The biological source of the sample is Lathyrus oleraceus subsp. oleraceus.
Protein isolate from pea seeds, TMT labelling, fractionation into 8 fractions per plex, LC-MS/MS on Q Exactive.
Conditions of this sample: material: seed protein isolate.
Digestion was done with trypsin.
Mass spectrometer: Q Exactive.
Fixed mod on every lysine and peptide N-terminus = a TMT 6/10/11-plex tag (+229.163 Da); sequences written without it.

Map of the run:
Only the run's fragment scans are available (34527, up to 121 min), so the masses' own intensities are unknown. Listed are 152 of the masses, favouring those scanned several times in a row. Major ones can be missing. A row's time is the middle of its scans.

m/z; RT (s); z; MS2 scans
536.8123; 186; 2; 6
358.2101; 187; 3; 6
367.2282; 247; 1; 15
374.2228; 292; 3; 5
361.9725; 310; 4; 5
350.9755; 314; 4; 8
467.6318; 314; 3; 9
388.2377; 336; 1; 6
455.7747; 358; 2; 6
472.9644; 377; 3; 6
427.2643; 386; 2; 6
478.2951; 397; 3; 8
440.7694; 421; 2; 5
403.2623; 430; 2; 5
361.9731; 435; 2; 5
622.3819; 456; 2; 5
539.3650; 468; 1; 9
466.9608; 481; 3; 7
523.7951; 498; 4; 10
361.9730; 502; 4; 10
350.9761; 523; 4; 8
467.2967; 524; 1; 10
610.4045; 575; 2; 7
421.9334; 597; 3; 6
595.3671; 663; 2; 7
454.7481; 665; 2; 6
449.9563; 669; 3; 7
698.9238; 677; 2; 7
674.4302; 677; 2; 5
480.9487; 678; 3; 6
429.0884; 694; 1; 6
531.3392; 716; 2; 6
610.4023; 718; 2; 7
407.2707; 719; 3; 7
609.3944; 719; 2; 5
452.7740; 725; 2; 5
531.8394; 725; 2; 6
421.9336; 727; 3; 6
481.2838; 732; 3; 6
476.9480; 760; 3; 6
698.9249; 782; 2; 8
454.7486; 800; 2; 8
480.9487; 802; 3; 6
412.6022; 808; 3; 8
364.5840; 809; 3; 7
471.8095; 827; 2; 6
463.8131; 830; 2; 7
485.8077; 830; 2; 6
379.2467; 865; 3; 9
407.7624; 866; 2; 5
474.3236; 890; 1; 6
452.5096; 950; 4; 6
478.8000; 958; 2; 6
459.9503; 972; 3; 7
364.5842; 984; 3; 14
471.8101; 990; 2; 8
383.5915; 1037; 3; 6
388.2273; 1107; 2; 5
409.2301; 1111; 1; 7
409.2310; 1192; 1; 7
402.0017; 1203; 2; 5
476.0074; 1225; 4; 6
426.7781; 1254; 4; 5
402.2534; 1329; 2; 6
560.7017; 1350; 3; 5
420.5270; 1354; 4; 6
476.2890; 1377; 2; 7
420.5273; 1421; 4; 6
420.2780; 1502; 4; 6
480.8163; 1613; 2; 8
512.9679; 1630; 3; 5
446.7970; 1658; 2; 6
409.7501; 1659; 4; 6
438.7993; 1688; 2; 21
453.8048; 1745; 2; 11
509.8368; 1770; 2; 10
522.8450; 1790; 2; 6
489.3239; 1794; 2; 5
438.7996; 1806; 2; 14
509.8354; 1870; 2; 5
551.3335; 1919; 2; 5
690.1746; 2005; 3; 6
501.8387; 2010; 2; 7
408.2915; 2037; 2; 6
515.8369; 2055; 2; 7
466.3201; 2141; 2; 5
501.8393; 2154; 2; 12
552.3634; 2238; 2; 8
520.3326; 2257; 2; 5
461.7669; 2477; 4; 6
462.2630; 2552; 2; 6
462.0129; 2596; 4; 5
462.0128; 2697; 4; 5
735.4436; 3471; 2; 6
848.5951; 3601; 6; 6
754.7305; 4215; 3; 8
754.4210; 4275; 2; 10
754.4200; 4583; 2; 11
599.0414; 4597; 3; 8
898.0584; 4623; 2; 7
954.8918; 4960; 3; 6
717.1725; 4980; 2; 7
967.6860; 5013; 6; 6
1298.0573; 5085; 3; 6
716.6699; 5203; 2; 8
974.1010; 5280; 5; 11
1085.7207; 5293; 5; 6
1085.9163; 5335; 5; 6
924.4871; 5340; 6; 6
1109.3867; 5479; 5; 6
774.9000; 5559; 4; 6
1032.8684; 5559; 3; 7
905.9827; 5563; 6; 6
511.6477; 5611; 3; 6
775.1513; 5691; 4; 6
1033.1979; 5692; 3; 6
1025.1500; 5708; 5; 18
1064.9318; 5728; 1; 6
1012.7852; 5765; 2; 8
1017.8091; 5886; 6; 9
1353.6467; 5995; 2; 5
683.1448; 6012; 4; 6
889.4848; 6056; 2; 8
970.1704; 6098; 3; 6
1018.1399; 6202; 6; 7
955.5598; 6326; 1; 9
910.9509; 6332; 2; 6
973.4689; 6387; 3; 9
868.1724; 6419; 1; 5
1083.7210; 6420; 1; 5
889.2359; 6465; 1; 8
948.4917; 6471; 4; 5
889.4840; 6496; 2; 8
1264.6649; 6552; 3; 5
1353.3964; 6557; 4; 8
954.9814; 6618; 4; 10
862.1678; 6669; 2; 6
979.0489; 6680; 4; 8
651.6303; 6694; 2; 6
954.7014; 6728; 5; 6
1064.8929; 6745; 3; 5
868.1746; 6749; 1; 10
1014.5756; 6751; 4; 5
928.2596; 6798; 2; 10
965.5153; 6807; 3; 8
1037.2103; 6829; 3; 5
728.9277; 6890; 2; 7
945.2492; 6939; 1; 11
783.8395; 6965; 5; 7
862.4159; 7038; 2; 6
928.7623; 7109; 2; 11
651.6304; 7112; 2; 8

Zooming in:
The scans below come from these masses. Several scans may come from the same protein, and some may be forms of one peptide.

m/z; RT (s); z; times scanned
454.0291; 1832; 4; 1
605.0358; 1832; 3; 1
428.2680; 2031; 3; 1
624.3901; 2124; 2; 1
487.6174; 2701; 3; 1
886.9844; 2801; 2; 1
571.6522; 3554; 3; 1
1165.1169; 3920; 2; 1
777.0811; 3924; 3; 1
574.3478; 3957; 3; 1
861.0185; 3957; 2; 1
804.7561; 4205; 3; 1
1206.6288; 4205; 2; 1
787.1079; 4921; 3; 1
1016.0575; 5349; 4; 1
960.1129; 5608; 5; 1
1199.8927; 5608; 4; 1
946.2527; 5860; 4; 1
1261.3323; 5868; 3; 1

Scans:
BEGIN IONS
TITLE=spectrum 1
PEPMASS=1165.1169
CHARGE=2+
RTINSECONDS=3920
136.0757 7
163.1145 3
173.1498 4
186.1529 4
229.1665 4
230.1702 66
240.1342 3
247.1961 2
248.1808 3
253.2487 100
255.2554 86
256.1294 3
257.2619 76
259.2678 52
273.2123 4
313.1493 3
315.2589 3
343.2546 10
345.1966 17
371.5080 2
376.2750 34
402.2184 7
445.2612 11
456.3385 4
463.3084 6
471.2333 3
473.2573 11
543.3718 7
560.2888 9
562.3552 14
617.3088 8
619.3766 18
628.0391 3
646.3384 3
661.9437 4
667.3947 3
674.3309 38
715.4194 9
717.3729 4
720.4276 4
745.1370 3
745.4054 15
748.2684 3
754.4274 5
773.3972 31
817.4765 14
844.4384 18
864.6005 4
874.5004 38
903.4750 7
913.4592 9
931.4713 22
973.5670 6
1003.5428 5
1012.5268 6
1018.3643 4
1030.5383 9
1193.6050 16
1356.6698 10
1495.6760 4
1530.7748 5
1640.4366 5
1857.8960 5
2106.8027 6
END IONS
Best hit: DGASGGVASVYYVGPTGWK
Chance of being right: 99%
Peak identities: 230.1702 = whole tag | 874.5004 = y6 | 674.3309 = b6 | 376.2750 = y1 | 773.3972 = b7 | 931.4713 = b9 | 844.4384 = b8 | 619.3766 = y3 | 345.1966 = b1 | 1193.6050 = b11 | 745.4054 = a7 | 817.4765 = y5 | 562.3552 = y2 | 473.2573 = b3 | 445.2612 = a3 | 1356.6698 = b12 | 560.2888 = b4 | 1030.5383 = b10 | 913.4592 = b9-18 | 617.3088 = b5 | 136.0757 = imm. Y | 402.2184 = b2 | 903.4750 = a9 | 973.5670 = y7 | 1012.5268 = b10-18 | 720.4276 = y4 | 256.1294 = internal GPT | 646.3384 = a6 | 313.1493 = internal GPTG

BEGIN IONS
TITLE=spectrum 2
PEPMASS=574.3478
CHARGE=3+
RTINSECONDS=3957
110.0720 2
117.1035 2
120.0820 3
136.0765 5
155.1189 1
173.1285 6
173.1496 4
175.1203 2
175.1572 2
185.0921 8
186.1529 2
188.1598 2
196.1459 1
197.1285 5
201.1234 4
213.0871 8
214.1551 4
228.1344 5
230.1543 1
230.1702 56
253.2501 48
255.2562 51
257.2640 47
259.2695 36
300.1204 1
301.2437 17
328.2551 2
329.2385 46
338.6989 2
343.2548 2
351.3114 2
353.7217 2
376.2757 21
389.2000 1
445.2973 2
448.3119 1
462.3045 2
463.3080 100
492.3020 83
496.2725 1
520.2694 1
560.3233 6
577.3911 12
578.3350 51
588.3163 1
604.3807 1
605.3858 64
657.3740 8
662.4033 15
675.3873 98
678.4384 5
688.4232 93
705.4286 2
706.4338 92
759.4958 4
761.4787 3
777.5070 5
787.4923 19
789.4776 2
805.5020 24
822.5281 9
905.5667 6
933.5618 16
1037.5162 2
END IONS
Best hit: VYITVQLPDSK
Chance of being right: 99%
Peak identities: 463.3080 = y2 | 675.3873 = y4 | 688.4232 = b4-18 | 706.4338 = b4 | 492.3020 = b2 | 605.3858 = b3 | 230.1702 = whole tag | 578.3350 = y3 | 329.2385 = b1 | 805.5020 = b5 | 376.2757 = y1 | 787.4923 = b5-18 | 301.2437 = a1 | 933.5618 = b6 | 577.3911 = a3 | 213.0871 = internal PD | 185.0921 = internal PD-28 | 657.3740 = y4-18 | 173.1285 = internal TV-28 | 560.3233 = y3-18 | 905.5667 = a6 | 678.4384 = a4 | 136.0765 = imm. Y | 777.5070 = a5 | 228.1344 = internal VQ | 201.1234 = internal TV | 445.2973 = y2-18 | 300.1204 = internal PDS

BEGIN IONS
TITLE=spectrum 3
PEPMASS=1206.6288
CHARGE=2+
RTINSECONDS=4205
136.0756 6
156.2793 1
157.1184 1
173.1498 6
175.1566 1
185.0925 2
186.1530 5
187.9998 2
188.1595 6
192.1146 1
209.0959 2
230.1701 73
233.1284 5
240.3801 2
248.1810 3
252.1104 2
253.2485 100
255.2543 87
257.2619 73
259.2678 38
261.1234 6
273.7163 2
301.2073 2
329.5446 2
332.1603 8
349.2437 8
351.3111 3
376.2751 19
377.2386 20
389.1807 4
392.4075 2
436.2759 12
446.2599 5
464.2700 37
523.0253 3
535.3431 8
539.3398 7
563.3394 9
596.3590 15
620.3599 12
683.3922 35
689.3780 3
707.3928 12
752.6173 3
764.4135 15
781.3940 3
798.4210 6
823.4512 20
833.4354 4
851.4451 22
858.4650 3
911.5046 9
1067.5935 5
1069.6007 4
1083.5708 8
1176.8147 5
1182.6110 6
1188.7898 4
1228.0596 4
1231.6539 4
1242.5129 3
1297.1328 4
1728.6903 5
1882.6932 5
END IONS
Best hit: FSVGSGSPYAYGVLDSGYK
Chance of being right: 99%
Peak identities: 230.1701 = whole tag | 464.2700 = b2 | 683.3922 = y4 | 851.4451 = b7 | 823.4512 = a7 | 377.2386 = b1 | 376.2751 = y1 | 596.3590 = y3 | 764.4135 = b6 | 436.2759 = a2 | 620.3599 = b4 | 707.3928 = b5 | 911.5046 = y6 | 563.3394 = b3 | 332.1603 = internal PYA | 349.2437 = a1 | 535.3431 = a3 | 539.3398 = y2 | 136.0756 = imm. Y | 798.4210 = y5 | 446.2599 = b2-18 | 1067.5935 = y8 | 833.4354 = b7-18 | 689.3780 = b5-18

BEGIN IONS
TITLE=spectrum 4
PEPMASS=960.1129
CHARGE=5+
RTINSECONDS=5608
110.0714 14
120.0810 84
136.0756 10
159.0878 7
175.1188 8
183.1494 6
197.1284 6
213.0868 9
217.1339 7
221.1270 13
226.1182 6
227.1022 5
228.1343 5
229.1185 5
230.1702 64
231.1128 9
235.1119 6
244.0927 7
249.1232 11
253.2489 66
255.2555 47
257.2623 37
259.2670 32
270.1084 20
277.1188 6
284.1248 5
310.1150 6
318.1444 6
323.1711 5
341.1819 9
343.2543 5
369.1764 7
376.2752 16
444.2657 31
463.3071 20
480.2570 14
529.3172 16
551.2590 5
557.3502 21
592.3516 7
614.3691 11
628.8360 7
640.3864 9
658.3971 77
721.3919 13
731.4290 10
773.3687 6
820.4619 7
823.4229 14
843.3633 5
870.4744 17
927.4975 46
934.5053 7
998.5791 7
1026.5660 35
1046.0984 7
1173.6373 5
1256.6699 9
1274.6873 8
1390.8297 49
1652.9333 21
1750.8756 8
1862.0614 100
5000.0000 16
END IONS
Best hit: VDLTPDGVFTFSATAGAGDHLYELNLPLFDKVNVEESK
Chance of being right: 90%
Peak identities: 120.0810 = imm. F | 658.3971 = b4 | 230.1702 = whole tag | 1390.8297 = y8 | 927.4975 = b7 | 1026.5660 = b8 | 444.2657 = b2 | 557.3502 = b3 | 1652.9333 = y10 | 270.1084 = internal PDG | 463.3071 = y2 | 870.4744 = b6 | 376.2752 = y1 | 110.0714 = imm. H | 721.3919 = y4 | 221.1270 = internal FT-28 | 249.1232 = internal FT | 136.0756 = imm. Y | 640.3864 = b4-18 | 1256.6699 = b10-18 | 231.1128 = internal FT-18 | 213.0868 = internal PD | 1274.6873 = b10 | 592.3516 = y3 | 369.1764 = internal PDGV | 244.0927 = internal AGD | 820.4619 = y5 | 934.5053 = y6 | 310.1150 = internal GDH | 229.1185 = internal DL | 1173.6373 = b9 | 228.1343 = internal LN

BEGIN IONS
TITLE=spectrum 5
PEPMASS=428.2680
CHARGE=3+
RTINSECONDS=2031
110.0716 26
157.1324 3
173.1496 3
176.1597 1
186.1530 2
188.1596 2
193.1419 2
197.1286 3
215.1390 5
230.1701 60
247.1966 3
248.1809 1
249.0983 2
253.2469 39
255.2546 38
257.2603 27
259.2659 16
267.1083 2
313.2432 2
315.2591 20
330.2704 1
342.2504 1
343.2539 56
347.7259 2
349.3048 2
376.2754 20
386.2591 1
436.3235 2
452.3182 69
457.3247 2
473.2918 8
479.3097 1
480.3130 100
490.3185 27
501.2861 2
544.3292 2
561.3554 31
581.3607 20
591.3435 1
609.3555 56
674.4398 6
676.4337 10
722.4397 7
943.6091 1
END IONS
Best hit: LHELANK
Chance of being right: 99%
Peak identities: 480.3130 = b2 | 452.3182 = a2 | 230.1701 = whole tag | 343.2539 = b1 | 609.3555 = b3 | 561.3554 = y3 | 490.3185 = y2 | 110.0716 = imm. H | 315.2591 = a1 | 581.3607 = a3 | 376.2754 = y1 | 473.2918 = y2-17 | 722.4397 = b4 | 674.4398 = y4 | 249.0983 = internal HE-18 | 544.3292 = y3-17 | 267.1083 = internal HE | 591.3435 = b3-18

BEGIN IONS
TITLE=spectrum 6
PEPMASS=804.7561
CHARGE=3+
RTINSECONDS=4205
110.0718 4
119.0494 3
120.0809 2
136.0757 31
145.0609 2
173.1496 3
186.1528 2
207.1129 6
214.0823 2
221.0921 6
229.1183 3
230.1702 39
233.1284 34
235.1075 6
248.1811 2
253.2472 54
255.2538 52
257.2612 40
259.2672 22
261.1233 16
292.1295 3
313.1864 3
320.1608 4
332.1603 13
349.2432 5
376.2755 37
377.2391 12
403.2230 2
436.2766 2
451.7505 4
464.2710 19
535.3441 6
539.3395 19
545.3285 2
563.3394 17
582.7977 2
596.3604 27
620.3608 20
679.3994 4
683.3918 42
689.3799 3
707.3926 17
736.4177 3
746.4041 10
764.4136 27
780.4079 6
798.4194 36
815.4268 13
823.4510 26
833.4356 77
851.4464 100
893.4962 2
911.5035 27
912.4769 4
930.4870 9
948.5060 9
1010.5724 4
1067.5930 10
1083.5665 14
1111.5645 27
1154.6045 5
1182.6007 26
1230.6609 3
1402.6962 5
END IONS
Same neutral mass as scan 3, in a different charge state and at about the same time. Shared peaks include that scan's b7, y1, y2, y3, y4, y5, y6 and y8.
Best hit: FSVGSGSPYAYGVLDSGYK
Chance of being right: 99%
Peak identities: 851.4464 = b7 | 833.4356 = b7-18 | 683.3918 = y4 | 230.1702 = whole tag | 376.2755 = y1 | 798.4194 = y5 | 233.1284 = internal PY-28 | 136.0757 = imm. Y | 596.3604 = y3 | 764.4136 = b6 | 1111.5645 = b9 | 911.5035 = y6 | 1182.6007 = b10 | 823.4510 = a7 | 620.3608 = b4 | 539.3395 = y2 | 464.2710 = b2 | 563.3394 = b3 | 707.3926 = b5 | 261.1233 = internal PY | 1083.5665 = a9 | 332.1603 = internal PYA | 377.2391 = b1 | 1067.5930 = y8 | 746.4041 = b6-18 | 930.4870 = b8-18 | 948.5060 = b8 | 535.3441 = a3 | 221.0921 = internal YG | 235.1075 = internal YA | 207.1129 = internal YA-28 | 780.4079 = y5-18 | 1154.6045 = a10 | 349.2432 = a1 | 1402.6962 = b12 | 679.3994 = a5 | 320.1608 = internal YGV | 1010.5724 = y7 | 292.1295 = internal AYG | 689.3799 = b5-18 | 1230.6609 = y9 | 229.1183 = internal LD | 736.4177 = a6 | 545.3285 = b3-18 | 436.2766 = a2 | 893.4962 = y6-18 | 145.0609 = internal GS | 120.0809 = imm. F

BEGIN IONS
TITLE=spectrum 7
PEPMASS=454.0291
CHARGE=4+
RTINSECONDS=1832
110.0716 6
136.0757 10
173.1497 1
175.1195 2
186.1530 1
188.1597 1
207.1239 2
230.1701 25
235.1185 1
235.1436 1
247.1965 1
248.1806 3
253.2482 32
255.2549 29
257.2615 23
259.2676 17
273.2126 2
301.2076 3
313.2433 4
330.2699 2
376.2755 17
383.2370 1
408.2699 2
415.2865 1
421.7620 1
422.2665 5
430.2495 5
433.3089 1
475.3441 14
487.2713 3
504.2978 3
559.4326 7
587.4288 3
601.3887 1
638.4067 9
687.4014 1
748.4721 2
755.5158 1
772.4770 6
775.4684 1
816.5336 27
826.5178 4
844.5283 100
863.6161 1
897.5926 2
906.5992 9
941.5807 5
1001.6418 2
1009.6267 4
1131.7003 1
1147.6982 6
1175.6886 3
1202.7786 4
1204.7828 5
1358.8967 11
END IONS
Best hit: AEGKPPHYVK
Chance of being right: 99%
Peak identities: 844.5283 = b4 | 816.5336 = a4 | 230.1701 = whole tag | 376.2755 = y1 | 475.3441 = y2 | 136.0757 = imm. Y | 638.4067 = y3 | 110.0716 = imm. H | 1147.6982 = a7 | 941.5807 = b5 | 430.2495 = b2 | 826.5178 = b4-18 | 487.2713 = b3 | 1175.6886 = b7 | 301.2076 = b1 | 273.2126 = a1 | 207.1239 = internal PH-28 | 415.2865 = internal GK | 235.1185 = internal PH | 775.4684 = y4

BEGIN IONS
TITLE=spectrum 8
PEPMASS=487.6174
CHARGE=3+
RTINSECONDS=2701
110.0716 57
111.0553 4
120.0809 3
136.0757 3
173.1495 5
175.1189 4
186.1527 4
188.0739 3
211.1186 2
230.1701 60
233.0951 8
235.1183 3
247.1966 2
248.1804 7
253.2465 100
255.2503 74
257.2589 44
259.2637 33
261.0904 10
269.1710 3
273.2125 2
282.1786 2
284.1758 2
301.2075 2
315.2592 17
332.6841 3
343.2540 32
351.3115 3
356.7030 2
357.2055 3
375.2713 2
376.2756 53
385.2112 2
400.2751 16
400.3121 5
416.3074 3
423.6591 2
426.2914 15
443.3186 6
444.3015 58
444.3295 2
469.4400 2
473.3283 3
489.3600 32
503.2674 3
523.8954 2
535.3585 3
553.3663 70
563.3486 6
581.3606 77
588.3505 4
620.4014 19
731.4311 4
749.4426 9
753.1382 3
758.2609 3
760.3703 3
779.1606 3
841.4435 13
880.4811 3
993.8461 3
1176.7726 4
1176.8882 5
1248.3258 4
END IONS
Best hit: ITHMEMIK
Chance of being right: 99%
Peak identities: 581.3606 = b3 | 553.3663 = a3 | 230.1701 = whole tag | 444.3015 = b2 | 110.0716 = imm. H | 376.2756 = y1 | 343.2540 = b1 | 489.3600 = y2 | 620.4014 = y3 | 315.2592 = a1 | 426.2914 = b2-18 | 841.4435 = b5 | 261.0904 = internal ME | 749.4426 = y4 | 233.0951 = internal ME-28 | 563.3486 = b3-18 | 731.4311 = y4-18 | 416.3074 = a2 | 880.4811 = y5 | 356.7030 = b4^2+ | 282.1786 = b3-18^2+

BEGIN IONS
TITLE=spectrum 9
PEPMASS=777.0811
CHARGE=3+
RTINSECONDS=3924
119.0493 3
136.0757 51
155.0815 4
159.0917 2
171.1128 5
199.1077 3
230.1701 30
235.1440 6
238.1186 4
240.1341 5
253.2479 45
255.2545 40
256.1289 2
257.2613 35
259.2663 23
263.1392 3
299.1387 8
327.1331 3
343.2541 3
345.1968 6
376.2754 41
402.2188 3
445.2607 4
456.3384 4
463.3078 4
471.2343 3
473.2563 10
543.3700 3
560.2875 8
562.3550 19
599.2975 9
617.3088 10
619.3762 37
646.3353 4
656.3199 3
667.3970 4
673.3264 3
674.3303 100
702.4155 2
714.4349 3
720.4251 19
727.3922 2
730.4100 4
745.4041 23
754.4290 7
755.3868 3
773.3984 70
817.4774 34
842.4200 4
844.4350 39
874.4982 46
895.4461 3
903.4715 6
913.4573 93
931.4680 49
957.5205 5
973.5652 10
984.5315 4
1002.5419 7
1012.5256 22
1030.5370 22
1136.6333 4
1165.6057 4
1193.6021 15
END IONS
Same neutral mass as scan 1, at another charge and at about the same time. Recurring here: that scan's b11, y1, y2, y3, y4, y5, y6 and y7.
Best hit: DGASGGVASVYYVGPTGWK
Chance of being right: 99%
Peak identities: 674.3303 = b6 | 913.4573 = b9-18 | 773.3984 = b7 | 136.0757 = imm. Y | 931.4680 = b9 | 874.4982 = y6 | 376.2754 = y1 | 844.4350 = b8 | 619.3762 = y3 | 817.4774 = y5 | 230.1701 = whole tag | 745.4041 = a7 | 1012.5256 = b10-18 | 1030.5370 = b10 | 562.3550 = y2 | 720.4251 = y4 | 1193.6021 = b11 | 973.5652 = y7 | 473.2563 = b3 | 617.3088 = b5 | 599.2975 = b5-18 | 299.1387 = internal YY-28 | 560.2875 = b4 | 1002.5419 = a10 | 345.1968 = b1 | 235.1440 = internal VY-28 | 903.4715 = a9 | 171.1128 = internal VA | 646.3353 = a6 | 445.2607 = a3 | 1165.6057 = a11 | 155.0815 = internal GP | 1136.6333 = y8 | 238.1186 = internal GPT-18 | 327.1331 = internal YY | 755.3868 = b7-18 | 656.3199 = b6-18 | 263.1392 = internal VY | 402.2188 = b2 | 199.1077 = internal PT | 256.1289 = internal GPT | 159.0917 = imm. W | 702.4155 = y4-18

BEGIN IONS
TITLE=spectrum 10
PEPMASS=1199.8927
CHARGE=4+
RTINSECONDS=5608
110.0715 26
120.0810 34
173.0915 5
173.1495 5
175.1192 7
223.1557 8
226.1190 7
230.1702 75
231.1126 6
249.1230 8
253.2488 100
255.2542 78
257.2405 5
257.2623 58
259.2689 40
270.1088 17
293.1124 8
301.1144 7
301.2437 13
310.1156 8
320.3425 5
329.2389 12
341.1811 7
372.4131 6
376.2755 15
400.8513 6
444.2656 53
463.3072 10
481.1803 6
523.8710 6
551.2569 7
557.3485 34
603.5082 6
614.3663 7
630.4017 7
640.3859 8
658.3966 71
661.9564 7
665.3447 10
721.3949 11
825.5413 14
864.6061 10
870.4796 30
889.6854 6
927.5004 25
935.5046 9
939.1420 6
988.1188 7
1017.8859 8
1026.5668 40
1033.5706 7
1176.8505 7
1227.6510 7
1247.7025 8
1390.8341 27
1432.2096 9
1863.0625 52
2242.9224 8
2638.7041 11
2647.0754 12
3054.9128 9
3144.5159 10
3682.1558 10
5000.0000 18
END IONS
The same neutral mass as scan 4, in a different charge state and at about the same time. The peaks in common include that scan's b4, b6, b7, b8, y1, y2, y4 and y8.
Best hit: VDLTPDGVFTFSATAGAGDHLYELNLPLFDKVNVEESK
Chance of being right: 90%
Peak identities: 230.1702 = whole tag | 658.3966 = b4 | 444.2656 = b2 | 1863.0625 = y12 | 1026.5668 = b8 | 120.0810 = imm. F | 557.3485 = b3 | 870.4796 = b6 | 1390.8341 = y8 | 110.0715 = imm. H | 927.5004 = b7 | 270.1088 = internal PDG | 376.2755 = y1 | 301.2437 = a1 | 329.2389 = b1 | 721.3949 = y4 | 463.3072 = y2 | 249.1230 = internal FT | 310.1156 = internal GDH | 640.3859 = b4-18 | 293.1124 = internal YE | 1033.5706 = y7 | 630.4017 = a4 | 301.1144 = internal GAGD | 231.1126 = internal FT-18 | 173.0915 = internal AT

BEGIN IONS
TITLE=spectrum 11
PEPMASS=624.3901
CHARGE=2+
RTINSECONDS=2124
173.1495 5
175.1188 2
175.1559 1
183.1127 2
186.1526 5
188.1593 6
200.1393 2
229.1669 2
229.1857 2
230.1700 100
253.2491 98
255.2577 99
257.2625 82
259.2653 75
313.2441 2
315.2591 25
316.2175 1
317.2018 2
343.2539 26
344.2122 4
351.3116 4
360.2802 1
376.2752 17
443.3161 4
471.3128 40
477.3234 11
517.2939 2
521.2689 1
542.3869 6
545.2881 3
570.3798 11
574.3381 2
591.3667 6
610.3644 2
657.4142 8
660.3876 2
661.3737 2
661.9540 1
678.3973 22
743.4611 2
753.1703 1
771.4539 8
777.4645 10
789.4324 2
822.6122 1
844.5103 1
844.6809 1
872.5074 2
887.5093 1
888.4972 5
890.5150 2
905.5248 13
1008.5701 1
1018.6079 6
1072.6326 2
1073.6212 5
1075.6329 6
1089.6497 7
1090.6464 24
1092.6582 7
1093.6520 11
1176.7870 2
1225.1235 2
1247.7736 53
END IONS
Best hit: IQVSNTK
Chance of being right: 99%
Peak identities: 230.1700 = whole tag | 1247.7736 = p | 471.3128 = b2 | 343.2539 = b1 | 315.2591 = a1 | 678.3973 = y4 | 376.2752 = y1 | 905.5248 = y6 | 570.3798 = b3 | 477.3234 = y2 | 777.4645 = y5 | 771.4539 = b5 | 657.4142 = b4 | 591.3667 = y3 | 542.3869 = a3 | 888.4972 = y6-17 | 443.3161 = a2 | 661.3737 = y4-17 | 574.3381 = y3-17 | 872.5074 = b6 | 660.3876 = y4-18 | 743.4611 = a5 | 887.5093 = y6-18 | 844.5103 = a6

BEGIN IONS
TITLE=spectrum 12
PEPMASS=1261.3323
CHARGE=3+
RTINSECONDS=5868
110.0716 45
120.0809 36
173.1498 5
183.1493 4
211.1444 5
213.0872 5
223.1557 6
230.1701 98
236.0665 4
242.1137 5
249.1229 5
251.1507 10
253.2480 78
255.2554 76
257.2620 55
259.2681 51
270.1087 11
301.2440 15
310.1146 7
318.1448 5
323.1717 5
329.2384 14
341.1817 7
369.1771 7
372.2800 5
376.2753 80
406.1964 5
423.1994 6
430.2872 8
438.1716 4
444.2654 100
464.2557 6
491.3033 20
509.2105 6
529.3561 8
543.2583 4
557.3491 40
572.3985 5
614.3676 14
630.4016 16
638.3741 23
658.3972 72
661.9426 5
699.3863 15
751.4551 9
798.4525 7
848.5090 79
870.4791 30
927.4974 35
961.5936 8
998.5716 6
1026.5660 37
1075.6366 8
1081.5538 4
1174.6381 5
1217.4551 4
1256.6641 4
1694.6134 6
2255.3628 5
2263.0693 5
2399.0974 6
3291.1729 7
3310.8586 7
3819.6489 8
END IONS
Against scan 4, this peptide measures about 1014.55 Da lighter. The peaks in common include that scan's b2, b3, b4, b6, b7, b8 and y1. Shifted by that mass: that scan's y10 to 638.3741 (y3 here).
Best hit: VDLTPDGVFTFSATAGAGDHLYELNLPLFDK
Chance of being right: 90%
Peak identities: 444.2654 = b2 | 230.1701 = whole tag | 376.2753 = y1 | 848.5090 = y5 | 658.3972 = b4 | 110.0716 = imm. H | 557.3491 = b3 | 1026.5660 = b8 | 120.0809 = imm. F | 927.4974 = b7 | 870.4791 = b6 | 638.3741 = y3 | 491.3033 = y2 | 630.4016 = a4 | 301.2440 = a1 | 329.2384 = b1 | 270.1087 = internal PDG | 251.1507 = internal HL | 751.4551 = y4 | 529.3561 = a3 | 961.5936 = y6 | 1075.6366 = y7 | 310.1146 = internal GDH | 369.1771 = internal PDGV | 223.1557 = internal HL-28 | 998.5716 = a8 | 423.1994 = internal GDHL | 249.1229 = internal FT | 213.0872 = internal PD | 406.1964 = internal LYE | 211.1444 = internal LP | 1256.6641 = b10-18 | 543.2583 = internal HLYE | 183.1493 = internal LP-28

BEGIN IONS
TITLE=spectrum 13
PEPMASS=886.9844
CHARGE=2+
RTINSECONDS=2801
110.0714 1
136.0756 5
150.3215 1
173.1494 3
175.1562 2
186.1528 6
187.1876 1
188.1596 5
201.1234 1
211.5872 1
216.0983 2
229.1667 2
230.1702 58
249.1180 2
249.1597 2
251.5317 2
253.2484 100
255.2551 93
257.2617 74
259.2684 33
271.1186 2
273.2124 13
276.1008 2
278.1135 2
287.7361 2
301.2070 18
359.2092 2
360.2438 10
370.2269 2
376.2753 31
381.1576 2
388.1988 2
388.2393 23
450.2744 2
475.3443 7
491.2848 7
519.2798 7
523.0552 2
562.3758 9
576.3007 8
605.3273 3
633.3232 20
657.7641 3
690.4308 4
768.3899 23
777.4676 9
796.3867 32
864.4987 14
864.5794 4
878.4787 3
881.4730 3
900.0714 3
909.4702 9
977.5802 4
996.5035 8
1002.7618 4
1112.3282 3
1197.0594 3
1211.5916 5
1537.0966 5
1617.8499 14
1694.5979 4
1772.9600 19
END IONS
Best hit: ASMGGYISSQSVK
Chance of being right: 99%
Peak identities: 230.1702 = whole tag | 796.3867 = b6 | 376.2753 = y1 | 388.2393 = b2 | 768.3899 = a6 | 633.3232 = b5 | 1772.9600 = p | 301.2070 = b1 | 864.4987 = y6 | 273.2124 = a1 | 360.2438 = a2 | 909.4702 = b7 | 562.3758 = y3 | 777.4676 = y5 | 996.5035 = b8 | 576.3007 = b4 | 475.3443 = y2 | 491.2848 = a3 | 519.2798 = b3 | 1211.5916 = b10 | 136.0756 = imm. Y | 690.4308 = y4 | 977.5802 = y7 | 605.3273 = a5 | 881.4730 = a7 | 878.4787 = p-17^2+ | 370.2269 = b2-18 | 278.1135 = internal GGY | 276.1008 = internal SMG

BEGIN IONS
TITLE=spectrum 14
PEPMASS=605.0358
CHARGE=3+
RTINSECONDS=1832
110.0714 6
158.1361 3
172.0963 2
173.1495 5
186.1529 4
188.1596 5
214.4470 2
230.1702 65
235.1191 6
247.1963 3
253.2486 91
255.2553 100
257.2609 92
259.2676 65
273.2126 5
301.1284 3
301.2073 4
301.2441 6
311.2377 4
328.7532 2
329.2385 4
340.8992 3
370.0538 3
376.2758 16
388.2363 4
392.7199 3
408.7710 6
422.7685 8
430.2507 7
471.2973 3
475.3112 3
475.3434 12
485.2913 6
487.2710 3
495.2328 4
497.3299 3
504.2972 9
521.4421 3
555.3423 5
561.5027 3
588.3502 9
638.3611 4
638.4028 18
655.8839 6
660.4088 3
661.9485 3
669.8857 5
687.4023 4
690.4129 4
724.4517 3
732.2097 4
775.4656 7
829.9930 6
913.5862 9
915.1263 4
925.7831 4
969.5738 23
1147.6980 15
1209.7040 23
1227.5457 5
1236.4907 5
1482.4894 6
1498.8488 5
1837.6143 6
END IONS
Same neutral mass as scan 7, in a different charge state and at about the same time. Recurring here: scan 7's b1, b2, b3, y1, y2, y3 and y4.
Best hit: AEGKPPHYVK
Chance of being right: 99%
Peak identities: 230.1702 = whole tag | 969.5738 = y6 | 638.4028 = y3 | 376.2758 = y1 | 475.3434 = y2 | 588.3502 = b7^2+ | 422.7685 = b4^2+ | 775.4656 = y4 | 430.2507 = b2 | 485.2913 = y6^2+ | 110.0714 = imm. H | 273.2126 = a1 | 669.8857 = b8^2+ | 388.2363 = y4^2+ | 301.2073 = b1 | 487.2710 = b3 | 471.2973 = b5^2+

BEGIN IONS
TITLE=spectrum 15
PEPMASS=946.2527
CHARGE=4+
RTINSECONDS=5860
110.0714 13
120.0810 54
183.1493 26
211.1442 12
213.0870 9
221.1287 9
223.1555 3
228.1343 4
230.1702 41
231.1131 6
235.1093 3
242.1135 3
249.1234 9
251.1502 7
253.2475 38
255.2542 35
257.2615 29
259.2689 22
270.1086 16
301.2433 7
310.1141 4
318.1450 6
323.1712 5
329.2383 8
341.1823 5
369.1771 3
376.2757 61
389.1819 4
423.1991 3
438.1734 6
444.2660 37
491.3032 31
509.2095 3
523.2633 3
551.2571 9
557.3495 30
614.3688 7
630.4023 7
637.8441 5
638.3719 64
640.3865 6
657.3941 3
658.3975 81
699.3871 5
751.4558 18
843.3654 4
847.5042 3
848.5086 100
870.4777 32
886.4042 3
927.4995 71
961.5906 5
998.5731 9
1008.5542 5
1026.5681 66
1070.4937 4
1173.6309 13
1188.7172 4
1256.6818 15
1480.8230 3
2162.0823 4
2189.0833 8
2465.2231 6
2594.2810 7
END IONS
The same neutral mass as scan 12, in a different charge state and at about the same time. Recurring here: that scan's b7, b8, y1, y2, y3, y4, y5 and y6.
Best hit: VDLTPDGVFTFSATAGAGDHLYELNLPLFDK
Chance of being right: 99%
Peak identities: 848.5086 = y5 | 658.3975 = b4 | 927.4995 = b7 | 1026.5681 = b8 | 638.3719 = y3 | 376.2757 = y1 | 120.0810 = imm. F | 230.1702 = whole tag | 444.2660 = b2 | 870.4777 = b6 | 491.3032 = y2 | 557.3495 = b3 | 183.1493 = internal LP-28 | 751.4558 = y4 | 270.1086 = internal PDG | 1256.6818 = b10-18 | 110.0714 = imm. H | 1173.6309 = b9 | 211.1442 = internal LP | 221.1287 = internal FT-28 | 998.5731 = a8 | 213.0870 = internal PD | 249.1234 = internal FT | 2189.0833 = b20 | 329.2383 = b1 | 301.2433 = a1 | 630.4023 = a4 | 251.1502 = internal HL | 2594.2810 = b23 | 640.3865 = b4-18 | 231.1131 = internal FT-18 | 2465.2231 = b22 | 961.5906 = y6 | 1008.5542 = b8-18 | 1188.7172 = y8 | 228.1343 = internal LN | 310.1141 = internal GDH | 223.1555 = internal HL-28 | 235.1093 = internal FS | 369.1771 = internal PDGV | 1480.8230 = y10 | 423.1991 = internal GDHL

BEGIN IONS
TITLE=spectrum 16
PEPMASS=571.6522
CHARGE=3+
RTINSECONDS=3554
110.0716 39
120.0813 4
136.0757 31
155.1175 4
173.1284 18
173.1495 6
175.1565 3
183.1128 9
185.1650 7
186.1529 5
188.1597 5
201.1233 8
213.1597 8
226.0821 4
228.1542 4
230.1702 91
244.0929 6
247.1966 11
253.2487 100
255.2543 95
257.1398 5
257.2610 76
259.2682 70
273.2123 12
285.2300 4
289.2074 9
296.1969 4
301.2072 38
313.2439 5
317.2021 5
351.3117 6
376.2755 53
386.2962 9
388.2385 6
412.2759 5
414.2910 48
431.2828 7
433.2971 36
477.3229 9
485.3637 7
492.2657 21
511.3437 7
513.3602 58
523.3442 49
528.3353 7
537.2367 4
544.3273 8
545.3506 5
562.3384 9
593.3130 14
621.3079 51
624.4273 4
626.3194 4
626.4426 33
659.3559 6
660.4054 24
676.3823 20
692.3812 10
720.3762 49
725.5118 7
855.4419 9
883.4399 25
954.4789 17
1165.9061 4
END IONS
Best hit: FDEVYAVHFK
Chance of being right: 99%
Peak identities: 230.1702 = whole tag | 376.2755 = y1 | 621.3079 = b3 | 720.3762 = b4 | 523.3442 = y2 | 110.0716 = imm. H | 136.0757 = imm. Y | 883.4399 = b5 | 660.4054 = y3 | 492.2657 = b2 | 954.4789 = b6 | 593.3130 = a3 | 692.3812 = a4 | 855.4419 = a5 | 120.0813 = imm. F

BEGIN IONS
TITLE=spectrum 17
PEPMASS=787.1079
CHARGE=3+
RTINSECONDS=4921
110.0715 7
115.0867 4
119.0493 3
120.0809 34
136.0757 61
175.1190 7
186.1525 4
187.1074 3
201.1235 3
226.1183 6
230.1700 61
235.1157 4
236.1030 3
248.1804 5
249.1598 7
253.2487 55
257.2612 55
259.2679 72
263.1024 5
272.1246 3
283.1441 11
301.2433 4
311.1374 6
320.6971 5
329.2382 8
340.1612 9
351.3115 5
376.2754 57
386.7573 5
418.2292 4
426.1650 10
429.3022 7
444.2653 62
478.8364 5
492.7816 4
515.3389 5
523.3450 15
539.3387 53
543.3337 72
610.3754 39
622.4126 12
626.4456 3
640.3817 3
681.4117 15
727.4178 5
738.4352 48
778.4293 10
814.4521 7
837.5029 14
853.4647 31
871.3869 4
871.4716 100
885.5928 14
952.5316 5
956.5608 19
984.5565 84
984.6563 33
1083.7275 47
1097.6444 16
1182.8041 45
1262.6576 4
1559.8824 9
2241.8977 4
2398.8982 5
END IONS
Best hit: VDVPSSGLIYFDVGAAYK
Chance of being right: 99%
Peak identities: 871.4716 = b7 | 984.5565 = b8 | 543.3337 = b3 | 444.2653 = b2 | 230.1700 = whole tag | 136.0757 = imm. Y | 376.2754 = y1 | 539.3387 = y2 | 738.4352 = y5 | 610.3754 = y3 | 120.0809 = imm. F | 853.4647 = b7-18 | 956.5608 = a8 | 1097.6444 = b9 | 681.4117 = y4 | 837.5029 = y6 | 283.1441 = internal YF-28 | 426.1650 = internal YFD | 329.2382 = b1 | 814.4521 = b6 | 311.1374 = internal YF | 263.1024 = internal FD | 727.4178 = b5 | 952.5316 = y7 | 515.3389 = a3 | 1262.6576 = y9 | 301.2433 = a1 | 272.1246 = internal PSS | 640.3817 = b4

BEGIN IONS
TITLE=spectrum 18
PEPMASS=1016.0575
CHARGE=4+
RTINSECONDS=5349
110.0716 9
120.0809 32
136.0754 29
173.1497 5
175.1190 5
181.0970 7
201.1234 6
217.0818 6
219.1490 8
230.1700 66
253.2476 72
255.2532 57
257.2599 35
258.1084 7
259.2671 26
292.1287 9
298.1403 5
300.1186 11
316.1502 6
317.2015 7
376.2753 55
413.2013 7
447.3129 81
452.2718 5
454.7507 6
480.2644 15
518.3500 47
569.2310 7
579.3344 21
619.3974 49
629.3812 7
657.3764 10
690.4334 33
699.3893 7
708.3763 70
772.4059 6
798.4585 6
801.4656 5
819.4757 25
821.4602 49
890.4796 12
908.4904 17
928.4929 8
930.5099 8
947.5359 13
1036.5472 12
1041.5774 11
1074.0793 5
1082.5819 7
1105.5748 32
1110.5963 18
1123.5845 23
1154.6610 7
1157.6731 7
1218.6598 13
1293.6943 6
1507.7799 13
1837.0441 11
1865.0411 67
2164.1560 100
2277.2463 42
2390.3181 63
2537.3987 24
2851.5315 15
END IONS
Best hit: SYVEISQSLGVDKPSDILFVTDVYQEATAAK
Chance of being right: 99%
Peak identities: 2164.1560 = b16 | 447.3129 = y2 | 708.3763 = b4 | 1865.0411 = b13 | 230.1700 = whole tag | 2390.3181 = b18 | 376.2753 = y1 | 619.3974 = y4 | 821.4602 = b5 | 518.3500 = y3 | 2277.2463 = b17 | 690.4334 = y5 | 120.0809 = imm. F | 1105.5748 = b8-18 | 136.0754 = imm. Y | 819.4757 = y6 | 2537.3987 = b19 | 1123.5845 = b8 | 579.3344 = b3 | 1110.5963 = y8 | 908.4904 = b6 | 480.2644 = b2 | 1218.6598 = b9-18 | 947.5359 = y7 | 1507.7799 = b12 | 890.4796 = y20^3+ | 1036.5472 = b7 | 1837.0441 = a13 | 300.1186 = internal PSD | 657.3764 = internal DKPS | 292.1287 = internal YQ | 930.5099 = y7-17 | 413.2013 = internal PSDI | 317.2015 = b1 | 1082.5819 = b16^2+ | 258.1084 = internal QE | 629.3812 = internal GVDK | 316.1502 = internal SDI | 217.0818 = internal TD | 1293.6943 = b10 | 201.1234 = internal IS | 801.4656 = y6-18 | 298.1403 = internal SDI-18 | 452.2718 = a2

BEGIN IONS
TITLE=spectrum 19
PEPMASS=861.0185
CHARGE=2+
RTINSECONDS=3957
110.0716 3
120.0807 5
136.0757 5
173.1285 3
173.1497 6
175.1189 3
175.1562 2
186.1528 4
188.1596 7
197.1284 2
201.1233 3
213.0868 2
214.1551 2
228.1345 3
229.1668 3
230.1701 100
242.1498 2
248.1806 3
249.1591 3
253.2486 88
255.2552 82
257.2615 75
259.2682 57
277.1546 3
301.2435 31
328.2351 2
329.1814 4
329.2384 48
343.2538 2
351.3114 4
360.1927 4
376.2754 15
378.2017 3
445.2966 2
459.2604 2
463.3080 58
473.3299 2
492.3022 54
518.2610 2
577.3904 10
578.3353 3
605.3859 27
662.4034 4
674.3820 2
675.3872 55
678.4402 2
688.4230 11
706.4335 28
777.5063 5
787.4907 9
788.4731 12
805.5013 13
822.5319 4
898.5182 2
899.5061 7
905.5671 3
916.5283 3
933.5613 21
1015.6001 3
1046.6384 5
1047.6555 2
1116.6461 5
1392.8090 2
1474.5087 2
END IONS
Same neutral mass as scan 2, at another charge and at about the same time. Recurring here: that scan's b3, b4, b5, b6, y1, y2, y3 and y4.
Best hit: VYITVQLPDSK
Chance of being right: 99%
Peak identities: 230.1701 = whole tag | 463.3080 = y2 | 675.3872 = y4 | 492.3022 = b2 | 329.2384 = b1 | 301.2435 = a1 | 706.4335 = b4 | 605.3859 = b3 | 933.5613 = b6 | 376.2754 = y1 | 805.5013 = b5 | 788.4731 = y5 | 688.4230 = b4-18 | 577.3904 = a3 | 787.4907 = b5-18 | 899.5061 = y6-17 | 136.0757 = imm. Y | 777.5063 = a5 | 1116.6461 = y8 | 1046.6384 = b7 | 360.1927 = internal YIT-18 | 329.1814 = internal TVQ | 228.1345 = internal VQ | 916.5283 = y6 | 277.1546 = internal YI | 578.3353 = y3 | 249.1591 = internal YI-28 | 1015.6001 = y7 | 378.2017 = internal YIT | 173.1285 = internal TV-28 | 201.1233 = internal TV | 905.5671 = a6 | 678.4402 = a4 | 242.1498 = internal QL | 214.1551 = internal QL-28 | 898.5182 = y6-18 | 445.2966 = y2-18 | 213.0868 = internal PD

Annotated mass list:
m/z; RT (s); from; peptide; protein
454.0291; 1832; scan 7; AEGKPPHYVK; Co-chaperone protein p23 (A0A9D5A8A6)
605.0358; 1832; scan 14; AEGKPPHYVK; Co-chaperone protein p23 (A0A9D5A8A6)
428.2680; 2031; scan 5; LHELANK; Proteasome subunit beta (A0A9D5AE16)
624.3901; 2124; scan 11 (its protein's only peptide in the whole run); IQVSNTK; DNA/RNA-binding protein Alba-like domain-containing protein (A0A9D5A237) (rests on one peptide)
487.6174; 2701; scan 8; ITHMEMIK; Class II aldolase/adducin N-terminal domain-containing protein (A0A9D4X1G3)
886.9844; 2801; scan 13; ASMGGYISSQSVK; Proteasome subunit beta (A0A9D5AE16)
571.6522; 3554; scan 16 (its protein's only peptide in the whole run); FDEVYAVHFK; GST C-terminal domain-containing protein (A0A9D4ZX85) (rests on one peptide)
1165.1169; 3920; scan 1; DGASGGVASVYYVGPTGWK; Proteasome subunit beta (A0A9D5AE16)
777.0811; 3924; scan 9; DGASGGVASVYYVGPTGWK; Proteasome subunit beta (A0A9D5AE16)
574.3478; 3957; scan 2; VYITVQLPDSK; Co-chaperone protein p23 (A0A9D5A8A6)
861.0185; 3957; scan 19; VYITVQLPDSK; Co-chaperone protein p23 (A0A9D5A8A6)
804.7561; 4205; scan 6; FSVGSGSPYAYGVLDSGYK; Proteasome subunit beta (A0A9D5AE16)
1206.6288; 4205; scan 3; FSVGSGSPYAYGVLDSGYK; Proteasome subunit beta (A0A9D5AE16)
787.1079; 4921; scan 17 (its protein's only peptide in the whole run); VDVPSSGLIYFDVGAAYK; Transmembrane protein (A0A9D4Y1N2) (rests on one peptide)
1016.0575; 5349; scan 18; SYVEISQSLGVDKPSDILFVTDVYQEATAAK; Class II aldolase/adducin N-terminal domain-containing protein (A0A9D4X1G3)
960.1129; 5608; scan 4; VDLTPDGVFTFSATAGAGDHLYELNLPLFDKVNVEESK; Co-chaperone protein p23 (A0A9D5A8A6)
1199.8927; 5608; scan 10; VDLTPDGVFTFSATAGAGDHLYELNLPLFDKVNVEESK; Co-chaperone protein p23 (A0A9D5A8A6)
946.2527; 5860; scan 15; VDLTPDGVFTFSATAGAGDHLYELNLPLFDK; Co-chaperone protein p23 (A0A9D5A8A6)
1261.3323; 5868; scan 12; VDLTPDGVFTFSATAGAGDHLYELNLPLFDK; Co-chaperone protein p23 (A0A9D5A8A6)

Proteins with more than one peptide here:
- Scans 1, 3, 5, 6, 9 and 13: 4 peptides of Proteasome subunit beta (KIW84_054048, A0A9D5AE16). These scans cover residues 75-87, 120-126, 181-199 and 222-240 of its 272 residues.
- Scans 2, 4, 7, 10, 12, 14, 15 and 19: 4 peptides of Co-chaperone protein p23 (KIW84_064525, A0A9D5A8A6). These scans cover residues 16-26, 30-67 and 93-102 of its 182 residues.
- Scans 8 and 18: 2 peptides of Class II aldolase/adducin N-terminal domain-containing protein (KIW84_056792, A0A9D4X1G3). These scans cover residues 157-164 and 465-495 of its 527 residues.